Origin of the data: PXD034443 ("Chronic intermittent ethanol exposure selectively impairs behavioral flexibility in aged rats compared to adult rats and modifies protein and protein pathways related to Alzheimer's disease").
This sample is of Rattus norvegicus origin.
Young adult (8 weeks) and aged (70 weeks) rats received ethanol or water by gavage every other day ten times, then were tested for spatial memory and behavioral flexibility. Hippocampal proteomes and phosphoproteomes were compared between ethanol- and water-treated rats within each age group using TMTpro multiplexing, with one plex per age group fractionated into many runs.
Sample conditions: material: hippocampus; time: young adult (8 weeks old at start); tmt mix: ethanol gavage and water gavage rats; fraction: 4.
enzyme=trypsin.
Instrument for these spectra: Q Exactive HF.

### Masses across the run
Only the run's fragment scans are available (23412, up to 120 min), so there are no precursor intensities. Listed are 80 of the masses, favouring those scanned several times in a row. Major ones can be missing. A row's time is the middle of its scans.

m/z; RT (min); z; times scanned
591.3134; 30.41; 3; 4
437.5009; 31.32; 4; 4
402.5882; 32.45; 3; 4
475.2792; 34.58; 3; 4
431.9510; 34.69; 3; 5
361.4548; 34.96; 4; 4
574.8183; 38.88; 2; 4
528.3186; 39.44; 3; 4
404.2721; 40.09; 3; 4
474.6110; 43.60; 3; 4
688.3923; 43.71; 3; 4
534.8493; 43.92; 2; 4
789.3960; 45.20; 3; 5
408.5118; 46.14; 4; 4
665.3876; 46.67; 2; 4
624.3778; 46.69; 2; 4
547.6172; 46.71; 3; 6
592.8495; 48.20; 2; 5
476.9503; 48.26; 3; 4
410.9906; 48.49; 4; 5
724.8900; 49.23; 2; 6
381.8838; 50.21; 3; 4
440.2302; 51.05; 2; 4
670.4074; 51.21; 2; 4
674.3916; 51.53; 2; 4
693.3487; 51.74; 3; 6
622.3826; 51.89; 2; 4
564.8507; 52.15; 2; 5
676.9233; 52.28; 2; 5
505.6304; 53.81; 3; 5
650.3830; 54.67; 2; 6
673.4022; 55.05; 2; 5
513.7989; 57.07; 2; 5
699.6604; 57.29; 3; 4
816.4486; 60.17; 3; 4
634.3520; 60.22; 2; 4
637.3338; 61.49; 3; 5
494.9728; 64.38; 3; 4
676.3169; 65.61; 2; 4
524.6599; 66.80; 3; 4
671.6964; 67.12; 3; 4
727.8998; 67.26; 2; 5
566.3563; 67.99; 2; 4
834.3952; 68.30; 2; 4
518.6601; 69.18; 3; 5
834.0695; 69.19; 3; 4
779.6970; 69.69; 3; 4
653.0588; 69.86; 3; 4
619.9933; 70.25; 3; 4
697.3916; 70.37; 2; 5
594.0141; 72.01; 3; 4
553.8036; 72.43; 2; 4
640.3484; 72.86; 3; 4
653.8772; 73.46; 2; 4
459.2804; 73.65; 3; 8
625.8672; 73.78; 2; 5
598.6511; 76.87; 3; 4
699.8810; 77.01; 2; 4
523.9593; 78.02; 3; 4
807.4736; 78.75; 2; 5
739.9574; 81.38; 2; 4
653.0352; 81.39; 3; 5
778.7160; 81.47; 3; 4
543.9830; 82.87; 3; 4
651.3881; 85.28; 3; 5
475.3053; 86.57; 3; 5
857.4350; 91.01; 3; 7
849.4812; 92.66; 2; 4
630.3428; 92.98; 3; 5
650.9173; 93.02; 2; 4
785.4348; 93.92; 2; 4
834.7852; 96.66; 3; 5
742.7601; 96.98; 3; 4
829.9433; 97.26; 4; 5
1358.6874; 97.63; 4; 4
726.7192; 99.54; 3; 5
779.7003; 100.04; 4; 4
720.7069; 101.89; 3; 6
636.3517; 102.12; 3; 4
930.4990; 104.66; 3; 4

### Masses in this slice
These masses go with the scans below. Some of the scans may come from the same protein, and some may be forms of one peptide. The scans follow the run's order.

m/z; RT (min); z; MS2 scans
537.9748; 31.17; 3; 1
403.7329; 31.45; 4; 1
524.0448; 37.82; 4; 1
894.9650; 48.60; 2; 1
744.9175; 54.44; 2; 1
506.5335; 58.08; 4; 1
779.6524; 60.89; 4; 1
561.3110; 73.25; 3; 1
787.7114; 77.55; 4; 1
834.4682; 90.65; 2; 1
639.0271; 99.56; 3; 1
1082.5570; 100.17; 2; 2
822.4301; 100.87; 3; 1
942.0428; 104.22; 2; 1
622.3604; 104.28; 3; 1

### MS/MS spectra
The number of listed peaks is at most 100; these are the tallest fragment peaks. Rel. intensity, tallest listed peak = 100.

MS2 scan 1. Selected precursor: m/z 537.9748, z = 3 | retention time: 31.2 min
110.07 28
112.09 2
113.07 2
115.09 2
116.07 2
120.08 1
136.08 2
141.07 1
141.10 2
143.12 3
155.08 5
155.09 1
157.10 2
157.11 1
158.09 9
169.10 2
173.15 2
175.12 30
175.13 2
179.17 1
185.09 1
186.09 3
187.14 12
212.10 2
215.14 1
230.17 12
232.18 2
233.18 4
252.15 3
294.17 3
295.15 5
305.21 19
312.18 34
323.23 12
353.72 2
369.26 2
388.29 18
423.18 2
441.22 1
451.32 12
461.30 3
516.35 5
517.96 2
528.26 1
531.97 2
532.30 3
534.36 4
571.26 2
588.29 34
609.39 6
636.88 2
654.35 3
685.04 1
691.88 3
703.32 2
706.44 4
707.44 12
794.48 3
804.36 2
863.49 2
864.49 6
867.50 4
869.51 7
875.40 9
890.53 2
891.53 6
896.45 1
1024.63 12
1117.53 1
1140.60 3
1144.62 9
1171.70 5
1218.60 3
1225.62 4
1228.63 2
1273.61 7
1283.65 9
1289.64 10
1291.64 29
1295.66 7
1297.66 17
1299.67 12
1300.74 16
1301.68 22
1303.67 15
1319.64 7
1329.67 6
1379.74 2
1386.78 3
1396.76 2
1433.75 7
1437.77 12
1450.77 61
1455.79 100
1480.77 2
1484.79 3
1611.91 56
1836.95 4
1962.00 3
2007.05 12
Match: (+304.21)-K(+304.21)ATDFEHR
Confidence: very high
Other candidates: none close
Annotation:
- imm H, 110.07
- imm R-NH3, 112.09
- imm F, 120.08
- y1-H2O, 157.11
- y1-NH3, 158.09
- y1, 175.12
- y2-H2O, 294.17
- y2-NH3, 295.15
- tag ion, 305.21
- y2, 312.18
- b1 2+, 369.26
- y3, 441.22
- prec-H2O 3+, 531.97
- prec-NH3 3+, 532.30
- y4-NH3, 571.26
- y4, 588.29
- y5, 703.32
- y6, 804.36
- y7, 875.40
- b4, 1024.63
- b5, 1171.70
- b6, 1300.74
- prec, 1611.91

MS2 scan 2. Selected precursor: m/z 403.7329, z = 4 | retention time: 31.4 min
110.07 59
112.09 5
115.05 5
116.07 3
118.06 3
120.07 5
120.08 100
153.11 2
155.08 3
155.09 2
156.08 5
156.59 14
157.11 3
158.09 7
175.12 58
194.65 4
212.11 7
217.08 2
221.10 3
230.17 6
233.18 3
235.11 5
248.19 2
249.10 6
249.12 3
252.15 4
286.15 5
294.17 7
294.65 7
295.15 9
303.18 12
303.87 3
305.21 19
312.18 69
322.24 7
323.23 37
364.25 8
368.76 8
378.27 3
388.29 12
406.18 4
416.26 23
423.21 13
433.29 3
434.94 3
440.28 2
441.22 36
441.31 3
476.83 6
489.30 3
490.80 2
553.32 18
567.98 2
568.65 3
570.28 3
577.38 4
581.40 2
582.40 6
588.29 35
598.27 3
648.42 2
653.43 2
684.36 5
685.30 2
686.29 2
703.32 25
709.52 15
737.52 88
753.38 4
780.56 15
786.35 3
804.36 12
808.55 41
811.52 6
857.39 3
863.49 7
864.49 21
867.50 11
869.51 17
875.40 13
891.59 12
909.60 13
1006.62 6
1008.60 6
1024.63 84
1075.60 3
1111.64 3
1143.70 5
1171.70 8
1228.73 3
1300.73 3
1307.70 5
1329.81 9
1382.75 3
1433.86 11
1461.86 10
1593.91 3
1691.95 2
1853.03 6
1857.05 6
The same neutral mass as scan 1, in a different charge state and at about the same time. The peaks in common include that scan's b6, y1, y2, y3, y4, y5, y6 and y7.
Match: (+304.21)-K(+304.21)ATDFEHR
Confidence: very high
Other candidates: none close
Annotation:
- imm H, 110.07
- imm R-NH3, 112.09
- imm F, 120.08
- y2 2+, 156.59
- y1-H2O, 157.11
- y1-NH3, 158.09
- y1, 175.12
- y3-H2O 2+, 212.11
- internal-TD, 217.08
- y5 3+, 235.11
- y2-H2O, 294.17
- y4 2+, 294.65
- y2-NH3, 295.15
- tag ion, 305.21
- y2, 312.18
- y3-H2O, 423.21
- y3, 441.22
- y4-H2O, 570.28
- y4, 588.29
- y5-H2O, 685.30
- y5-NH3, 686.29
- y5, 703.32
- a1, 709.52
- b1, 737.52
- a2, 780.56
- y6-H2O, 786.35
- y6, 804.36
- b2, 808.55
- y7-H2O, 857.39
- y7, 875.40
- b3-H2O, 891.59
- b3, 909.60
- b4-H2O, 1006.62
- b4, 1024.63
- a5, 1143.70
- b5, 1171.70
- b6, 1300.73

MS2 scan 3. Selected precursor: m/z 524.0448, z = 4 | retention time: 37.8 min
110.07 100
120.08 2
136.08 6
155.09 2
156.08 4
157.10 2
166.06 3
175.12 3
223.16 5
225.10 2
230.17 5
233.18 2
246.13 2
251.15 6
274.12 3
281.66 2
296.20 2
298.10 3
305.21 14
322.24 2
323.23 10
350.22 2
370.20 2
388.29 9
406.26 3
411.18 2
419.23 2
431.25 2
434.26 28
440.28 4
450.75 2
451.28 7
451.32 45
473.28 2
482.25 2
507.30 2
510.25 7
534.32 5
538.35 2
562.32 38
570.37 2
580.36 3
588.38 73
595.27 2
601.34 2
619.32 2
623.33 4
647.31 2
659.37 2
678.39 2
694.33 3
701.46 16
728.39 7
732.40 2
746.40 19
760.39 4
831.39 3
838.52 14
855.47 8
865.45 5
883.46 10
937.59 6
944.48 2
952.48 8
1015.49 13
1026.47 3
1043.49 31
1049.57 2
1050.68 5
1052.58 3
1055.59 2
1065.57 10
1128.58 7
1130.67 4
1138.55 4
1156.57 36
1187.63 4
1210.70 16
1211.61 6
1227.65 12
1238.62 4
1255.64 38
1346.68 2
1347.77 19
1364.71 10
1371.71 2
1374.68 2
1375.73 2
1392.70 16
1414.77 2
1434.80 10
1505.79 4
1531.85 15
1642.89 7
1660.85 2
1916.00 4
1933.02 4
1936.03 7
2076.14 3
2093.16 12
Match: (+304.21)-EQPSHC(+57.02)LVHLHK(+304.21)
Confidence: very high
Other candidates: none close
Annotation:
- imm H, 110.07
- internal-HL-CO, 223.16
- internal-SH, 225.10
- internal-C(+57.02)L-CO, 246.13
- internal-HL, 251.15
- internal-C(+57.02)L, 274.12
- internal-HC(+57.02), 298.10
- tag ion, 305.21
- internal-LVH, 350.22
- a1, 406.26
- internal-HC(+57.02)L, 411.18
- b1, 434.26
- y1, 451.32
- internal-HC(+57.02)LV, 510.25
- a2, 534.32
- b2, 562.32
- y2-H2O, 570.37
- y2, 588.38
- internal-PSHC(+57.02)L, 595.27
- b8-H2O 2+, 619.32
- b3, 659.37
- internal-PSHC(+57.02)LV, 694.33
- y3, 701.46
- b4-H2O, 728.39
- b4, 746.40
- y4, 838.52
- a5, 855.47
- b5-H2O, 865.45
- b5, 883.46
- y5, 937.59
- a6, 1015.49
- b6-NH3, 1026.47
- b6, 1043.49
- y6, 1050.68
- a7, 1128.58
- b7-H2O, 1138.55
- b7, 1156.57
- y7, 1210.70
- a8, 1227.65
- b8-NH3, 1238.62
- b8, 1255.64
- y8, 1347.77
- a9, 1364.71
- b9-H2O, 1374.68
- b9, 1392.70
- y9, 1434.80
- b10, 1505.79
- y10, 1531.85
- y11-NH3, 1642.89
- prec, 2093.16

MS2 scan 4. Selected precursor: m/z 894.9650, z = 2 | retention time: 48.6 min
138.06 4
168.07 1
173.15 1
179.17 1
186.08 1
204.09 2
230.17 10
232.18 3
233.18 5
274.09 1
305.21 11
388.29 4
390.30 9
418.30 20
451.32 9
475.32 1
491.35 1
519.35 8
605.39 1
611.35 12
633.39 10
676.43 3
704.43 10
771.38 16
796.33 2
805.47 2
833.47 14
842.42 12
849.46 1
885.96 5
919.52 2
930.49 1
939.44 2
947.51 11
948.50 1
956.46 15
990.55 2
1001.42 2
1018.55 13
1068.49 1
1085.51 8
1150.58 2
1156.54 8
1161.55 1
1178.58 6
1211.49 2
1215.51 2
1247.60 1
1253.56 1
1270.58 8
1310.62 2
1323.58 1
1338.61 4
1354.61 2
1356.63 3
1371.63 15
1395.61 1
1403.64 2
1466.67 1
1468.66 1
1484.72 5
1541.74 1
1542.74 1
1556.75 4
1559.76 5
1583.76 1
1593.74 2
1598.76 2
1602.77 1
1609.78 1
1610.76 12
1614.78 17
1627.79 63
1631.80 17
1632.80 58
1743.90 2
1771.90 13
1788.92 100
Match: (+304.21)-LTNAENAC(+57.02)C(+57.02)K(+304.21)
Confidence: very high
Other candidates: none close
Annotation:
- tag ion, 305.21
- a1, 390.30
- b1, 418.30
- y1, 451.32
- a2, 491.35
- b2, 519.35
- a3, 605.39
- y2, 611.35
- b3, 633.39
- a4, 676.43
- b4, 704.43
- y3, 771.38
- a5, 805.47
- b5, 833.47
- y4, 842.42
- prec-H2O 2+, 885.96
- a6, 919.52
- b6-NH3, 930.49
- y5-NH3, 939.44
- b6, 947.51
- y5, 956.46
- a7, 990.55
- b7, 1018.55
- y6-NH3, 1068.49
- y6, 1085.51
- a8, 1150.58
- y7, 1156.54
- b8-NH3, 1161.55
- b8, 1178.58
- y8-NH3, 1253.56
- y8, 1270.58
- a9, 1310.62
- b9, 1338.61
- y9-NH3, 1354.61
- y9, 1371.63
- prec, 1788.92

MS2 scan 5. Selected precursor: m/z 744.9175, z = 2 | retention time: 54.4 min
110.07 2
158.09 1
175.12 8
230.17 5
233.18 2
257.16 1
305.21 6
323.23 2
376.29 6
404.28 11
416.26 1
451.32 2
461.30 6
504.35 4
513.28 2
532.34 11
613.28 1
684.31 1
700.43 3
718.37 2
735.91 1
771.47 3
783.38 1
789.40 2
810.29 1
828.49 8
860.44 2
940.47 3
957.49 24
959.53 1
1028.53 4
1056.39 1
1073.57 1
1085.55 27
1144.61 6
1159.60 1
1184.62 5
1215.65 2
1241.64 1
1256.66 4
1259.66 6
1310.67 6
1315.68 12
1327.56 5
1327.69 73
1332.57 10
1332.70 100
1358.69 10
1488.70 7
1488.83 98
Match: (+304.21)-VGAPAAGMNAAVR
Confidence: very high
Other candidates: none close
Annotation:
- y1-NH3, 158.09
- y1, 175.12
- y2-NH3, 257.16
- tag ion, 305.21
- a1, 376.29
- b1, 404.28
- y4, 416.26
- b2, 461.30
- a3, 504.35
- y5-NH3, 513.28
- b3, 532.34
- b5, 700.43
- y7, 718.37
- prec-H2O 2+, 735.91
- b6, 771.47
- y8, 789.40
- b7, 828.49
- y9, 860.44
- y10-NH3, 940.47
- y10, 957.49
- b8, 959.53
- y11, 1028.53
- b9, 1073.57
- y12, 1085.55
- b10, 1144.61
- b11, 1215.65
- prec, 1488.83

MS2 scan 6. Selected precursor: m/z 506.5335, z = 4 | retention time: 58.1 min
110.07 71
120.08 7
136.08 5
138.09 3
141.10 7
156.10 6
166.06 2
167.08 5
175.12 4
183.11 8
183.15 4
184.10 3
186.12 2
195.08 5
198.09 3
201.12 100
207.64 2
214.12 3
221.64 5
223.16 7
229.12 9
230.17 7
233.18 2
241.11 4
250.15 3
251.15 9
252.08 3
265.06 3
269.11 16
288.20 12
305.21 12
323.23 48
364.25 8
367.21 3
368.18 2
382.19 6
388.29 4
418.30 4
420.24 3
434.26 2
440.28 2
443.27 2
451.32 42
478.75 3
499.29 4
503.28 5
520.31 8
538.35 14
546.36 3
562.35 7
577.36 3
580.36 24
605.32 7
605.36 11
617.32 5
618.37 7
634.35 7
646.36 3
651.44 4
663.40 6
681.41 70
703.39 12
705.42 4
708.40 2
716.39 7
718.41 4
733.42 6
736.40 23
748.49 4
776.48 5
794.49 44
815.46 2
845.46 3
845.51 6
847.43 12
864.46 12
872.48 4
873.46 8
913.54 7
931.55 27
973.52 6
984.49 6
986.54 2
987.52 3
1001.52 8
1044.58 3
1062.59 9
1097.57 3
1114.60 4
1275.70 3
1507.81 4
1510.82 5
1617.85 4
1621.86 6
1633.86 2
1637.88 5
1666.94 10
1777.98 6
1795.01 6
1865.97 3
Match: (+304.21)-DLQSNVMHLTEK(+304.21)
Confidence: very high
Other candidates: none close
Annotation:
- imm H, 110.07
- tag ion, 305.21
- internal-VMH, 368.18
- internal-MHL, 382.19
- b1, 420.24
- y1, 451.32
- y2-H2O, 562.35
- y2, 580.36
- y3-H2O, 663.40
- y3, 681.41
- y4-H2O, 776.48
- y4, 794.49
- y5-H2O, 913.54
- y5, 931.55
- y6-H2O, 1044.58
- y6, 1062.59
- y8, 1275.70
Further peaks fit a co-eluting peptide: (+304.21)-HGFGPITTDIR (3+, m/z 506.62): y1 175.12, y2 288.20, b2 499.29, y5 605.32, b3 646.36, b4 703.39, y6 718.41, y7 815.46, y8 872.48

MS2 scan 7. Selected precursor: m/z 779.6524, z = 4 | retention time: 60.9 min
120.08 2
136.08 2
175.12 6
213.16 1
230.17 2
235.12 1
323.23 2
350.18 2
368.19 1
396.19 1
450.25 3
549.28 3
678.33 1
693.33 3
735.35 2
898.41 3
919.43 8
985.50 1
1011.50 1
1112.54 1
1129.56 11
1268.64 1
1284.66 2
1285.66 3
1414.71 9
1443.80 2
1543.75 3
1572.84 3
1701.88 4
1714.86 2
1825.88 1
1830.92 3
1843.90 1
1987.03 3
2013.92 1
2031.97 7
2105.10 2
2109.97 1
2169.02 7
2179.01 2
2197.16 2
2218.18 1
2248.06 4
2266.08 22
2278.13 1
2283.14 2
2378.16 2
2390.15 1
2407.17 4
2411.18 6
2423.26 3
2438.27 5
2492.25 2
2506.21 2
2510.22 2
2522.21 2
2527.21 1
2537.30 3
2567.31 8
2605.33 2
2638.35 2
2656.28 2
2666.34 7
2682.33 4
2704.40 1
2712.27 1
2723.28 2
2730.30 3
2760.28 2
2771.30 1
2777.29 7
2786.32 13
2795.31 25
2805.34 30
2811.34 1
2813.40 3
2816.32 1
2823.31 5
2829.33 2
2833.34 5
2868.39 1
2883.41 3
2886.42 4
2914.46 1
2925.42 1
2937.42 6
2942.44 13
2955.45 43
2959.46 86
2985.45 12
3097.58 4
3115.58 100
Match: (+304.21)-EDEGYIK(+304.21)EEERPLPENEFQR
Confidence: very high
Other candidates: none close
Annotation:
- imm F, 120.08
- imm Y, 136.08
- y1, 175.12
- y3, 450.25
- b2, 549.28
- b3, 678.33
- y5, 693.33
- b4, 735.35
- b5, 898.41
- y7, 919.43
- b11-NH3 2+, 985.50
- b6, 1011.50
- y9-NH3, 1112.54
- y9, 1129.56
- y10-NH3, 1268.64
- y10, 1285.66
- y11, 1414.71
- b7, 1443.80
- y12, 1543.75
- b8, 1572.84
- b9, 1701.88
- b10, 1830.92
- b11, 1987.03
- y14, 2105.10
- b13, 2197.16
- y15, 2218.18
- b15, 2423.26
- y17, 2438.27
- b16, 2537.30
- y18, 2567.31
- a17, 2638.35
- b17, 2666.34
- y19, 2682.33
- b18, 2813.40
- prec, 3115.58

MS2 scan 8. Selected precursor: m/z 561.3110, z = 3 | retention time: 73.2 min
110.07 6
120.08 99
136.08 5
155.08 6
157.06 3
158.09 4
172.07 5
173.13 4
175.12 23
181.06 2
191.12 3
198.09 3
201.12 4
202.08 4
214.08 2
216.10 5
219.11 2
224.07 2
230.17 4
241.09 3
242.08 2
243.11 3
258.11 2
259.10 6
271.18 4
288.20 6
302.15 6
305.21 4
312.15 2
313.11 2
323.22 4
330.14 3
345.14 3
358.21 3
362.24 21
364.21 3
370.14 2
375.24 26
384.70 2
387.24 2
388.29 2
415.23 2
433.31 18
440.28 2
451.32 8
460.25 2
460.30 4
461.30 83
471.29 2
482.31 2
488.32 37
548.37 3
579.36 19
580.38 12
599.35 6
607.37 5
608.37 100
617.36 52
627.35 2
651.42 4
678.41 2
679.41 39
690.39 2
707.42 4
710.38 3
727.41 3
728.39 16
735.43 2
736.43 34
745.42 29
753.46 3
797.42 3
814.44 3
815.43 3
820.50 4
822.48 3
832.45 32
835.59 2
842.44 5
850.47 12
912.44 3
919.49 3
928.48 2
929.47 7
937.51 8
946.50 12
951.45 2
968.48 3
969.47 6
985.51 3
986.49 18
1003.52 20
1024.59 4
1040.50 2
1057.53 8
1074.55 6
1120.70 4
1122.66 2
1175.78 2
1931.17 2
Match: (+304.21)-GVFAGNSQELSIR
Confidence: very high
Other candidates: none close
Annotation:
- imm F, 120.08
- y1-NH3, 158.09
- internal-GN, 172.07
- internal-LS-CO, 173.13
- y1, 175.12
- internal-FA-CO, 191.12
- internal-SQ-H2O, 198.09
- internal-LS, 201.12
- internal-NS, 202.08
- internal-SQ, 216.10
- internal-FA, 219.11
- internal-GNS-H2O, 241.09
- internal-AGN, 243.11
- internal-QE, 258.11
- internal-GNS, 259.10
- y2-NH3, 271.18
- y2, 288.20
- tag ion, 305.21
- internal-NSQ, 330.14
- internal-SQE, 345.14
- y3-NH3, 358.21
- b1, 362.24
- y6-H2O 2+, 364.21
- y3, 375.24
- a2, 433.31
- b2, 461.30
- y4-NH3, 471.29
- y4, 488.32
- a3, 580.38
- y5-H2O, 599.35
- b3, 608.37
- y5, 617.36
- a4, 651.42
- b4, 679.41
- y6-H2O, 727.41
- y6-NH3, 728.39
- b5, 736.43
- y6, 745.42
- y7-H2O, 814.44
- y7-NH3, 815.43
- a6, 822.48
- y7, 832.45
- b6, 850.47
- b7-H2O, 919.49
- y8-H2O, 928.48
- y8-NH3, 929.47
- b7, 937.51
- y8, 946.50
- y9-H2O, 985.51
- y9-NH3, 986.49
- y9, 1003.52
- y10-NH3, 1057.53
- y10, 1074.55

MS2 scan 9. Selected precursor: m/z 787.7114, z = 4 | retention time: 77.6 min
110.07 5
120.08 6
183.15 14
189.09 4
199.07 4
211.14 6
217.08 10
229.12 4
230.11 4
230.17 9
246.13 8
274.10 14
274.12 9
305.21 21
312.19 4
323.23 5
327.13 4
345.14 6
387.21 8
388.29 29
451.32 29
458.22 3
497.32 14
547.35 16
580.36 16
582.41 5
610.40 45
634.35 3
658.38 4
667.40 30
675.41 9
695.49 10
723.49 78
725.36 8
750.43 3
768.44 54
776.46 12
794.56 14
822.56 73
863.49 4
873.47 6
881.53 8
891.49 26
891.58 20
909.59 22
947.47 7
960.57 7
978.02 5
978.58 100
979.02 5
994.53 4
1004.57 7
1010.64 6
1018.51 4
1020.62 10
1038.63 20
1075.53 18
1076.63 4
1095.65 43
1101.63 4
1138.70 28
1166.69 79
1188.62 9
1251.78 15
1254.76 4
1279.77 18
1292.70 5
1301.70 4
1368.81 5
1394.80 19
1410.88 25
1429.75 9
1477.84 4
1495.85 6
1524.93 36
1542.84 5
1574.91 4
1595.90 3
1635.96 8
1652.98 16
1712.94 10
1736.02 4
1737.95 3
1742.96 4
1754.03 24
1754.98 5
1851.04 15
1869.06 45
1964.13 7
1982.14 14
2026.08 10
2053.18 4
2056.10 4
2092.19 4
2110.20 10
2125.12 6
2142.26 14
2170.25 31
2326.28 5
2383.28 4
Match: RLNIIIVSEGAIDTQNK(+304.21)PITSEK(+304.21)
Confidence: very high
Other candidates: none close
Annotation:
- internal-PI-CO, 183.15
- internal-TS, 189.09
- internal-SE-H2O, 199.07
- internal-PI, 211.14
- internal-SE, 217.08
- internal-ID, 229.12
- internal-TQ, 230.11
- internal-SEG, 274.10
- tag ion, 305.21
- internal-PIT, 312.19
- internal-DTQ-H2O, 327.13
- internal-DTQ, 345.14
- y1, 451.32
- internal-IDTQ, 458.22
- b4, 497.32
- internal-NK(+304.21), 547.35
- y2, 580.36
- a5, 582.41
- b5, 610.40
- y3, 667.40
- internal-QNK(+304.21), 675.41
- a6, 695.49
- b6, 723.49
- y4-H2O, 750.43
- y4, 768.44
- internal-TQNK(+304.21), 776.46
- a7, 794.56
- b7, 822.56
- y5, 881.53
- b8-H2O, 891.58
- b8, 909.59
- y6-H2O, 960.57
- y6, 978.58
- a9, 1010.64
- b9-H2O, 1020.62
- b9, 1038.63
- b17-H2O 2+, 1076.63
- b10, 1095.65
- a11, 1138.70
- b11, 1166.69
- a12, 1251.78
- b12, 1279.77
- b13, 1394.80
- y7, 1410.88
- b14-H2O, 1477.84
- b14, 1495.85
- y8, 1524.93
- y9-NH3, 1635.96
- y9, 1652.98
- y10-H2O, 1736.02
- b16, 1737.95
- y10, 1754.03
- y11-H2O, 1851.04
- y11, 1869.06
- y12-H2O, 1964.13
- y12, 1982.14
- y13, 2053.18
- y14-H2O, 2092.19
- y14, 2110.20
- a17, 2142.26
- b17, 2170.25
- y16, 2326.28

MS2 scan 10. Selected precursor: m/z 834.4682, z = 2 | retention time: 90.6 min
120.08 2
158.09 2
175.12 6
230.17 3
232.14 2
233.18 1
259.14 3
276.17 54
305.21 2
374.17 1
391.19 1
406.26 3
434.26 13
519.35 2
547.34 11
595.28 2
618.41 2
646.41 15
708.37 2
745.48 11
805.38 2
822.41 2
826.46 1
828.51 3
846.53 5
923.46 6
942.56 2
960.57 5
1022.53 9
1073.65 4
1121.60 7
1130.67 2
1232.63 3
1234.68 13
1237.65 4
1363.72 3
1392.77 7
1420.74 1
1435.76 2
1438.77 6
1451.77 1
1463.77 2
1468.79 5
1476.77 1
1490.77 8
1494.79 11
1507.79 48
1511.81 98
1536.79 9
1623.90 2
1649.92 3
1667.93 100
Match: (+304.21)-ELVVTNLGFDTR
Confidence: very high
Other candidates: none close
Annotation:
- imm F, 120.08
- y1-NH3, 158.09
- y1, 175.12
- y2-NH3, 259.14
- y2, 276.17
- tag ion, 305.21
- y3-NH3, 374.17
- y3, 391.19
- a1, 406.26
- b1, 434.26
- a2, 519.35
- b2, 547.34
- y5, 595.28
- a3, 618.41
- b3, 646.41
- y6, 708.37
- b4, 745.48
- y7-NH3, 805.38
- y7, 822.41
- b5-H2O, 828.51
- b5, 846.53
- y8, 923.46
- b6-H2O, 942.56
- b6, 960.57
- y9, 1022.53
- b7, 1073.65
- y10, 1121.60
- b8, 1130.67
- y11, 1234.68
- b10, 1392.77
- prec, 1667.93

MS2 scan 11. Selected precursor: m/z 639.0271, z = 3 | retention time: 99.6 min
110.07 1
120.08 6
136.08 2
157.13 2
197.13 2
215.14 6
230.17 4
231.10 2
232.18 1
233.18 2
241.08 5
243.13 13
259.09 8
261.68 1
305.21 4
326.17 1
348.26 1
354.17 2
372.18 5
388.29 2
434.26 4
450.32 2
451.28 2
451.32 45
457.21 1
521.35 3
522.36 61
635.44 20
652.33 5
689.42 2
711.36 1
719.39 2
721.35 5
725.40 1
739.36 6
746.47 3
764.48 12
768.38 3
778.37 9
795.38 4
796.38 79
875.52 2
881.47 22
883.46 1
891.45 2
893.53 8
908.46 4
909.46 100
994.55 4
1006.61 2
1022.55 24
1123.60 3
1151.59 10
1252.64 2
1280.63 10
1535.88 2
Match: (+304.21)-EW(+31.99)SGLLEELAK(+304.21)
Confidence: high
Other candidates: none close
Annotation:
- internal-LE-CO, 215.14
- internal-EE-CO, 231.10
- internal-EE-H2O, 241.08
- internal-LE, 243.13
- internal-EE, 259.09
- y2 2+, 261.68
- tag ion, 305.21
- internal-LEE-H2O, 354.17
- internal-LEE, 372.18
- b1, 434.26
- y1, 451.32
- y2, 522.36
- y3, 635.44
- b2, 652.33
- a3, 711.36
- b3-H2O, 721.35
- b3, 739.36
- y4-H2O, 746.47
- y4, 764.48
- a4, 768.38
- b4-H2O, 778.37
- b4, 796.38
- y5-H2O, 875.52
- a5, 881.47
- b5-H2O, 891.45
- y5, 893.53
- b5, 909.46
- a6, 994.55
- y6, 1006.61
- b6, 1022.55
- a7, 1123.60
- b7, 1151.59
- a8, 1252.64
- b8, 1280.63

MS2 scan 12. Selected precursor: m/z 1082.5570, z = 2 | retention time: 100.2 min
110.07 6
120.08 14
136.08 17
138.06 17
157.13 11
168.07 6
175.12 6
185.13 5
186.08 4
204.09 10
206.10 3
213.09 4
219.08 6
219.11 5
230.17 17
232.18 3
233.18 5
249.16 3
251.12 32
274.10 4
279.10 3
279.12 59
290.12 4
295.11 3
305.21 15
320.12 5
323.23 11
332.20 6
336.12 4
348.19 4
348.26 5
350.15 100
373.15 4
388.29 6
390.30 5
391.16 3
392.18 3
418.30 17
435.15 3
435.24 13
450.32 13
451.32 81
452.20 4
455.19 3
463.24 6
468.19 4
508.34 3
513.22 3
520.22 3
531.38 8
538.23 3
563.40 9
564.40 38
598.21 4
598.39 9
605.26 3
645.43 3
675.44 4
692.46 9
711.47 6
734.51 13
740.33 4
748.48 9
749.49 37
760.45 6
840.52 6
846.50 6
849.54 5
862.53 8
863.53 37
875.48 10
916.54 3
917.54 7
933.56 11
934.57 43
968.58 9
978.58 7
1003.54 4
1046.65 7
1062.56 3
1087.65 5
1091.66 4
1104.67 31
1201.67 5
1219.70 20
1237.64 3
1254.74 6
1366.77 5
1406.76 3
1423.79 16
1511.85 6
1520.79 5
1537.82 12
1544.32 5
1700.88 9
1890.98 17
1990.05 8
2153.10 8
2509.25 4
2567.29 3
Match: MFAIYDGFDGLANGQIK(+304.21)
Confidence: very high
Other candidates: none close
Annotation:
- imm F, 120.08
- imm Y, 136.08
- internal-AI-CO, 157.13
- internal-AI, 185.13
- internal-FA, 219.11
- a2, 251.12
- internal-YD, 279.10
- b2, 279.12
- tag ion, 305.21
- internal-DGF, 320.12
- internal-FAI, 332.20
- internal-YDG, 336.12
- internal-AIY, 348.19
- b3, 350.15
- internal-IYD, 392.18
- internal-DGFD, 435.15
- a4, 435.24
- y1, 451.32
- b4, 463.24
- y2, 564.40
- y3-NH3, 675.44
- y3, 692.46
- y4, 749.49
- y5-NH3, 846.50
- y5, 863.53
- y6-NH3, 917.54
- y6, 934.57
- y8-NH3, 1087.65
- y8, 1104.67
- y9, 1219.70
- y10, 1366.77
- y11-NH3, 1406.76
- y11, 1423.79
- y12-H2O, 1520.79

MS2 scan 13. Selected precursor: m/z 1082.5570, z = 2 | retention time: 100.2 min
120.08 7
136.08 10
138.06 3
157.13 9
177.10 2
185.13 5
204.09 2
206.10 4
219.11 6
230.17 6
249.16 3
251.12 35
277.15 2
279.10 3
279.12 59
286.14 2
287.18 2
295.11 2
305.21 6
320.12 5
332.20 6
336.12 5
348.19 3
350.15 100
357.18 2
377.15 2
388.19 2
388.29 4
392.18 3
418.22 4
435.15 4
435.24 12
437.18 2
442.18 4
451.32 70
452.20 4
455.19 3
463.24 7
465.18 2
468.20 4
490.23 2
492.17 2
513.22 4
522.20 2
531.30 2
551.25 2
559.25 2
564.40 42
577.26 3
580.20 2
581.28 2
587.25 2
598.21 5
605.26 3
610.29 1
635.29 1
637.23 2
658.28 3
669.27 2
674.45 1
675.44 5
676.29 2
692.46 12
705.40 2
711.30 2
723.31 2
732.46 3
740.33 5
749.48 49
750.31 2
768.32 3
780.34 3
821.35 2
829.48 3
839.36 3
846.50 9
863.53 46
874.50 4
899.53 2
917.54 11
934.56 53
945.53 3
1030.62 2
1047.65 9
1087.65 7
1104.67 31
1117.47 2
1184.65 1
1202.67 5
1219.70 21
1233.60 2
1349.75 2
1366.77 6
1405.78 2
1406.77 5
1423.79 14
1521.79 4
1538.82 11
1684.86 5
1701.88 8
The same precursor as scan 12 and at about the same time. Shared peaks include scan 12's y3, y4, y5, y6, y8, y9, y10 and y11.
Match: MFAIYDGFDGLANGQIK(+304.21)
Confidence: very high
Other candidates: none close
Annotation:
- imm F, 120.08
- imm Y, 136.08
- internal-AI-CO, 157.13
- internal-AI, 185.13
- internal-FA, 219.11
- internal-IY-CO, 249.16
- a2, 251.12
- internal-IY, 277.15
- internal-YD, 279.10
- b2, 279.12
- internal-DGL, 286.14
- tag ion, 305.21
- internal-DGF, 320.12
- internal-FAI, 332.20
- internal-YDG, 336.12
- internal-AIY, 348.19
- b3, 350.15
- internal-DGLA, 357.18
- internal-GFDG, 377.15
- internal-IYD, 392.18
- internal-DGFD, 435.15
- a4, 435.24
- y1, 451.32
- b4, 463.24
- y2, 564.40
- y3-H2O, 674.45
- y3-NH3, 675.44
- y3, 692.46
- b6-H2O, 723.31
- y4-NH3, 732.46
- y4, 749.48
- b7-H2O, 780.34
- y5-NH3, 846.50
- y5, 863.53
- y6-NH3, 917.54
- y6, 934.56
- y7-NH3, 1030.62
- y7, 1047.65
- y8-NH3, 1087.65
- y8, 1104.67
- b10, 1117.47
- y9-NH3, 1202.67
- y9, 1219.70
- y10-NH3, 1349.75
- y10, 1366.77
- y11-H2O, 1405.78
- y11-NH3, 1406.77
- y11, 1423.79
- y12-NH3, 1521.79
- y12, 1538.82
- y13-NH3, 1684.86
- y13, 1701.88

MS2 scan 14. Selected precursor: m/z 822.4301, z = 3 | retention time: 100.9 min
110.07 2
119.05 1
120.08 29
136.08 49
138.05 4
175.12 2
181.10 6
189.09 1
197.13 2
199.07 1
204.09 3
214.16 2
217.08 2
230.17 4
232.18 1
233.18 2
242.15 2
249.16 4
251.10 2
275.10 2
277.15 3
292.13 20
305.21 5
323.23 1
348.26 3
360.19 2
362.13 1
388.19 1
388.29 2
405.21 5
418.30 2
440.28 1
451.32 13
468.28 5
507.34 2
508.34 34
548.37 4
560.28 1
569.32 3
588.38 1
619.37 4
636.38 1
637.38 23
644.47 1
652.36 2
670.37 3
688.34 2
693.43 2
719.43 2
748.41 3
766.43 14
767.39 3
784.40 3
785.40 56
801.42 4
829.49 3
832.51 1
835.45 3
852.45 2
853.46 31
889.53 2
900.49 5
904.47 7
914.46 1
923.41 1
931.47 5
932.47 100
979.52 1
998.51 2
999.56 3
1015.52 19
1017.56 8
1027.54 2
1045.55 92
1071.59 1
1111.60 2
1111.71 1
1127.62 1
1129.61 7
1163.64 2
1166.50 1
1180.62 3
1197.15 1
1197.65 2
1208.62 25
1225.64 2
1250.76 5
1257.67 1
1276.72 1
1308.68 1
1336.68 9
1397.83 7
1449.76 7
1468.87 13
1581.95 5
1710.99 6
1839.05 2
Match: (+304.21)-YTTDFIYQLYSEEGK(+304.21)
Confidence: very high
Other candidates: none close
Annotation:
- imm F, 120.08
- imm Y, 136.08
- internal-TD-CO, 189.09
- internal-TD-H2O, 199.07
- internal-QL-CO, 214.16
- internal-TD, 217.08
- internal-QL, 242.15
- internal-IY-CO, 249.16
- internal-YS, 251.10
- internal-IY, 277.15
- internal-YQ, 292.13
- tag ion, 305.21
- internal-IYQ, 405.21
- a1, 440.28
- y1, 451.32
- b1, 468.28
- y2, 508.34
- b2, 569.32
- y3-H2O, 619.37
- y3, 637.38
- b3-H2O, 652.36
- b3, 670.37
- y4-H2O, 748.41
- y4, 766.43
- b4-H2O, 767.39
- b4, 785.40
- y5-H2O, 835.45
- y5, 853.46
- a5, 904.47
- b5-H2O, 914.46
- b5, 932.47
- y6-H2O, 998.51
- a6, 1017.56
- b6-H2O, 1027.54
- b6, 1045.55
- y7-H2O, 1111.60
- y7, 1129.61
- a7, 1180.62
- b7, 1208.62
- y8, 1257.67
- a8, 1308.68
- b8, 1336.68
- b9, 1449.76

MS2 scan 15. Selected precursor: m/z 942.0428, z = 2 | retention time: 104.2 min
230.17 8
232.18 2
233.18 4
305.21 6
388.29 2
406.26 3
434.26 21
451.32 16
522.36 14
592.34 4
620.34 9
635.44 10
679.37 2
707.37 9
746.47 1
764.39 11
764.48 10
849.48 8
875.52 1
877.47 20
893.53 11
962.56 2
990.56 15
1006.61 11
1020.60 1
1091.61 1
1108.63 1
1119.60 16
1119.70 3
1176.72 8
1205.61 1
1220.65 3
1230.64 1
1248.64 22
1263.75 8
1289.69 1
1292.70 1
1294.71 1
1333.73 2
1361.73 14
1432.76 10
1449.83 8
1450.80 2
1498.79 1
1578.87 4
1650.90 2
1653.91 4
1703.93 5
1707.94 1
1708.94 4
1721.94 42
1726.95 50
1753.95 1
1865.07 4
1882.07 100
Against scan 11, the neutral mass is about 31.99 Da lighter. Shared peaks include scan 11's b1, y1, y2, y3, y4, y5 and y6. Shifted by that mass: that scan's b2 to 620.34, b3 to 707.37, b4 to 764.39, b5 to 877.47, b6 to 990.56.
Match: (+304.21)-EWSGLLEELAK(+304.21)
Confidence: very high
Other candidates: none close
Annotation:
- tag ion, 305.21
- a1, 406.26
- b1, 434.26
- y1, 451.32
- y2, 522.36
- a2, 592.34
- b2, 620.34
- y3, 635.44
- a3, 679.37
- b3, 707.37
- y4-H2O, 746.47
- b4, 764.39
- y4, 764.48
- a5, 849.48
- y5-H2O, 875.52
- b5, 877.47
- y5, 893.53
- a6, 962.56
- b6, 990.56
- y6, 1006.61
- a7, 1091.61
- b7, 1119.60
- y7, 1119.70
- y8, 1176.72
- a8, 1220.65
- b8-H2O, 1230.64
- b8, 1248.64
- y9, 1263.75
- a9, 1333.73
- b9, 1361.73
- b10, 1432.76
- y10, 1449.83

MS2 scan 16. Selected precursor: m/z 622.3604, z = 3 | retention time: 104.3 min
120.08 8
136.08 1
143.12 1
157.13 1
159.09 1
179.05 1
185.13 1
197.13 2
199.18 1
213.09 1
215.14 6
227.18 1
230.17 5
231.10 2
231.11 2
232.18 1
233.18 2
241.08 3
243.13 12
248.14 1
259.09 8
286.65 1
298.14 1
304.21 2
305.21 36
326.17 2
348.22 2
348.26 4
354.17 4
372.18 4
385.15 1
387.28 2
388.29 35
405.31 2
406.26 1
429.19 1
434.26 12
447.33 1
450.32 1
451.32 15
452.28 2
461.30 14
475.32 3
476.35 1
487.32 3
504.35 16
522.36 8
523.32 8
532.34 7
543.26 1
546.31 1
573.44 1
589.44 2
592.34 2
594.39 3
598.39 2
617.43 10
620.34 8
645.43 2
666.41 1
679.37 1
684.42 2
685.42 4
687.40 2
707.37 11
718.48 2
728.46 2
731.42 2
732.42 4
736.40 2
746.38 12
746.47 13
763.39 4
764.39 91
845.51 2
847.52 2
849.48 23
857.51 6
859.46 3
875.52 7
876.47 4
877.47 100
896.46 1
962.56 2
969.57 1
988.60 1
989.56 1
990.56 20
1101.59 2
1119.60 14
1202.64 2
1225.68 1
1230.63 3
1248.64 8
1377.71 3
Match: no reliable match

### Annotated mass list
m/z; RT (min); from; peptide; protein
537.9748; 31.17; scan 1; (+304.21)-K(+304.21)ATDFEHR; Pfkp
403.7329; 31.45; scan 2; (+304.21)-K(+304.21)ATDFEHR; Pfkp
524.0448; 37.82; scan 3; (+304.21)-EQPSHC(+57.02)LVHLHK(+304.21); Ppox
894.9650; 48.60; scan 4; (+304.21)-LTNAENAC(+57.02)C(+57.02)K(+304.21); Rap1gap2
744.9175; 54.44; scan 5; (+304.21)-VGAPAAGMNAAVR; Pfkp (or a close relative)
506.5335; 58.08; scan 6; (+304.21)-DLQSNVMHLTEK(+304.21); Pfkp
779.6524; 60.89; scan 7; (+304.21)-EDEGYIK(+304.21)EEERPLPENEFQR; Kcna2
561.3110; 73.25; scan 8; (+304.21)-GVFAGNSQELSIR; Ppox
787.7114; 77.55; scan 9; RLNIIIVSEGAIDTQNK(+304.21)PITSEK(+304.21); Pfkp
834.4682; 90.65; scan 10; (+304.21)-ELVVTNLGFDTR; Pfkp
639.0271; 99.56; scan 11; (+304.21)-EW(+31.99)SGLLEELAK(+304.21); Pfkp
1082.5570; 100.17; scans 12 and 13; MFAIYDGFDGLANGQIK(+304.21); Pfkp
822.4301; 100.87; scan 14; (+304.21)-YTTDFIYQLYSEEGK(+304.21); Pfkp
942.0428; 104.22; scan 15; (+304.21)-EWSGLLEELAK(+304.21); Pfkp
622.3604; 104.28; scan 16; unknown; -

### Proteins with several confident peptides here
- Scans 1, 2, 5, 6, 9, 10, 11, 12, 13, 14 and 15: 8 peptides of ATP-dependent 6-phosphofructokinase, platelet type (Pfkp, P47860). These scans cover residues 140-150, 265-287, 290-301, 418-430, 443-459, 614-625, 645-659 and 737-744 of its 788 residues. 1 of the peptides could also come from a close relative.
- Scans 3 and 8: 2 peptides of Amine oxidase (Ppox, D3ZVN7). These scans cover residues 180-192 and 416-427 of its 488 residues.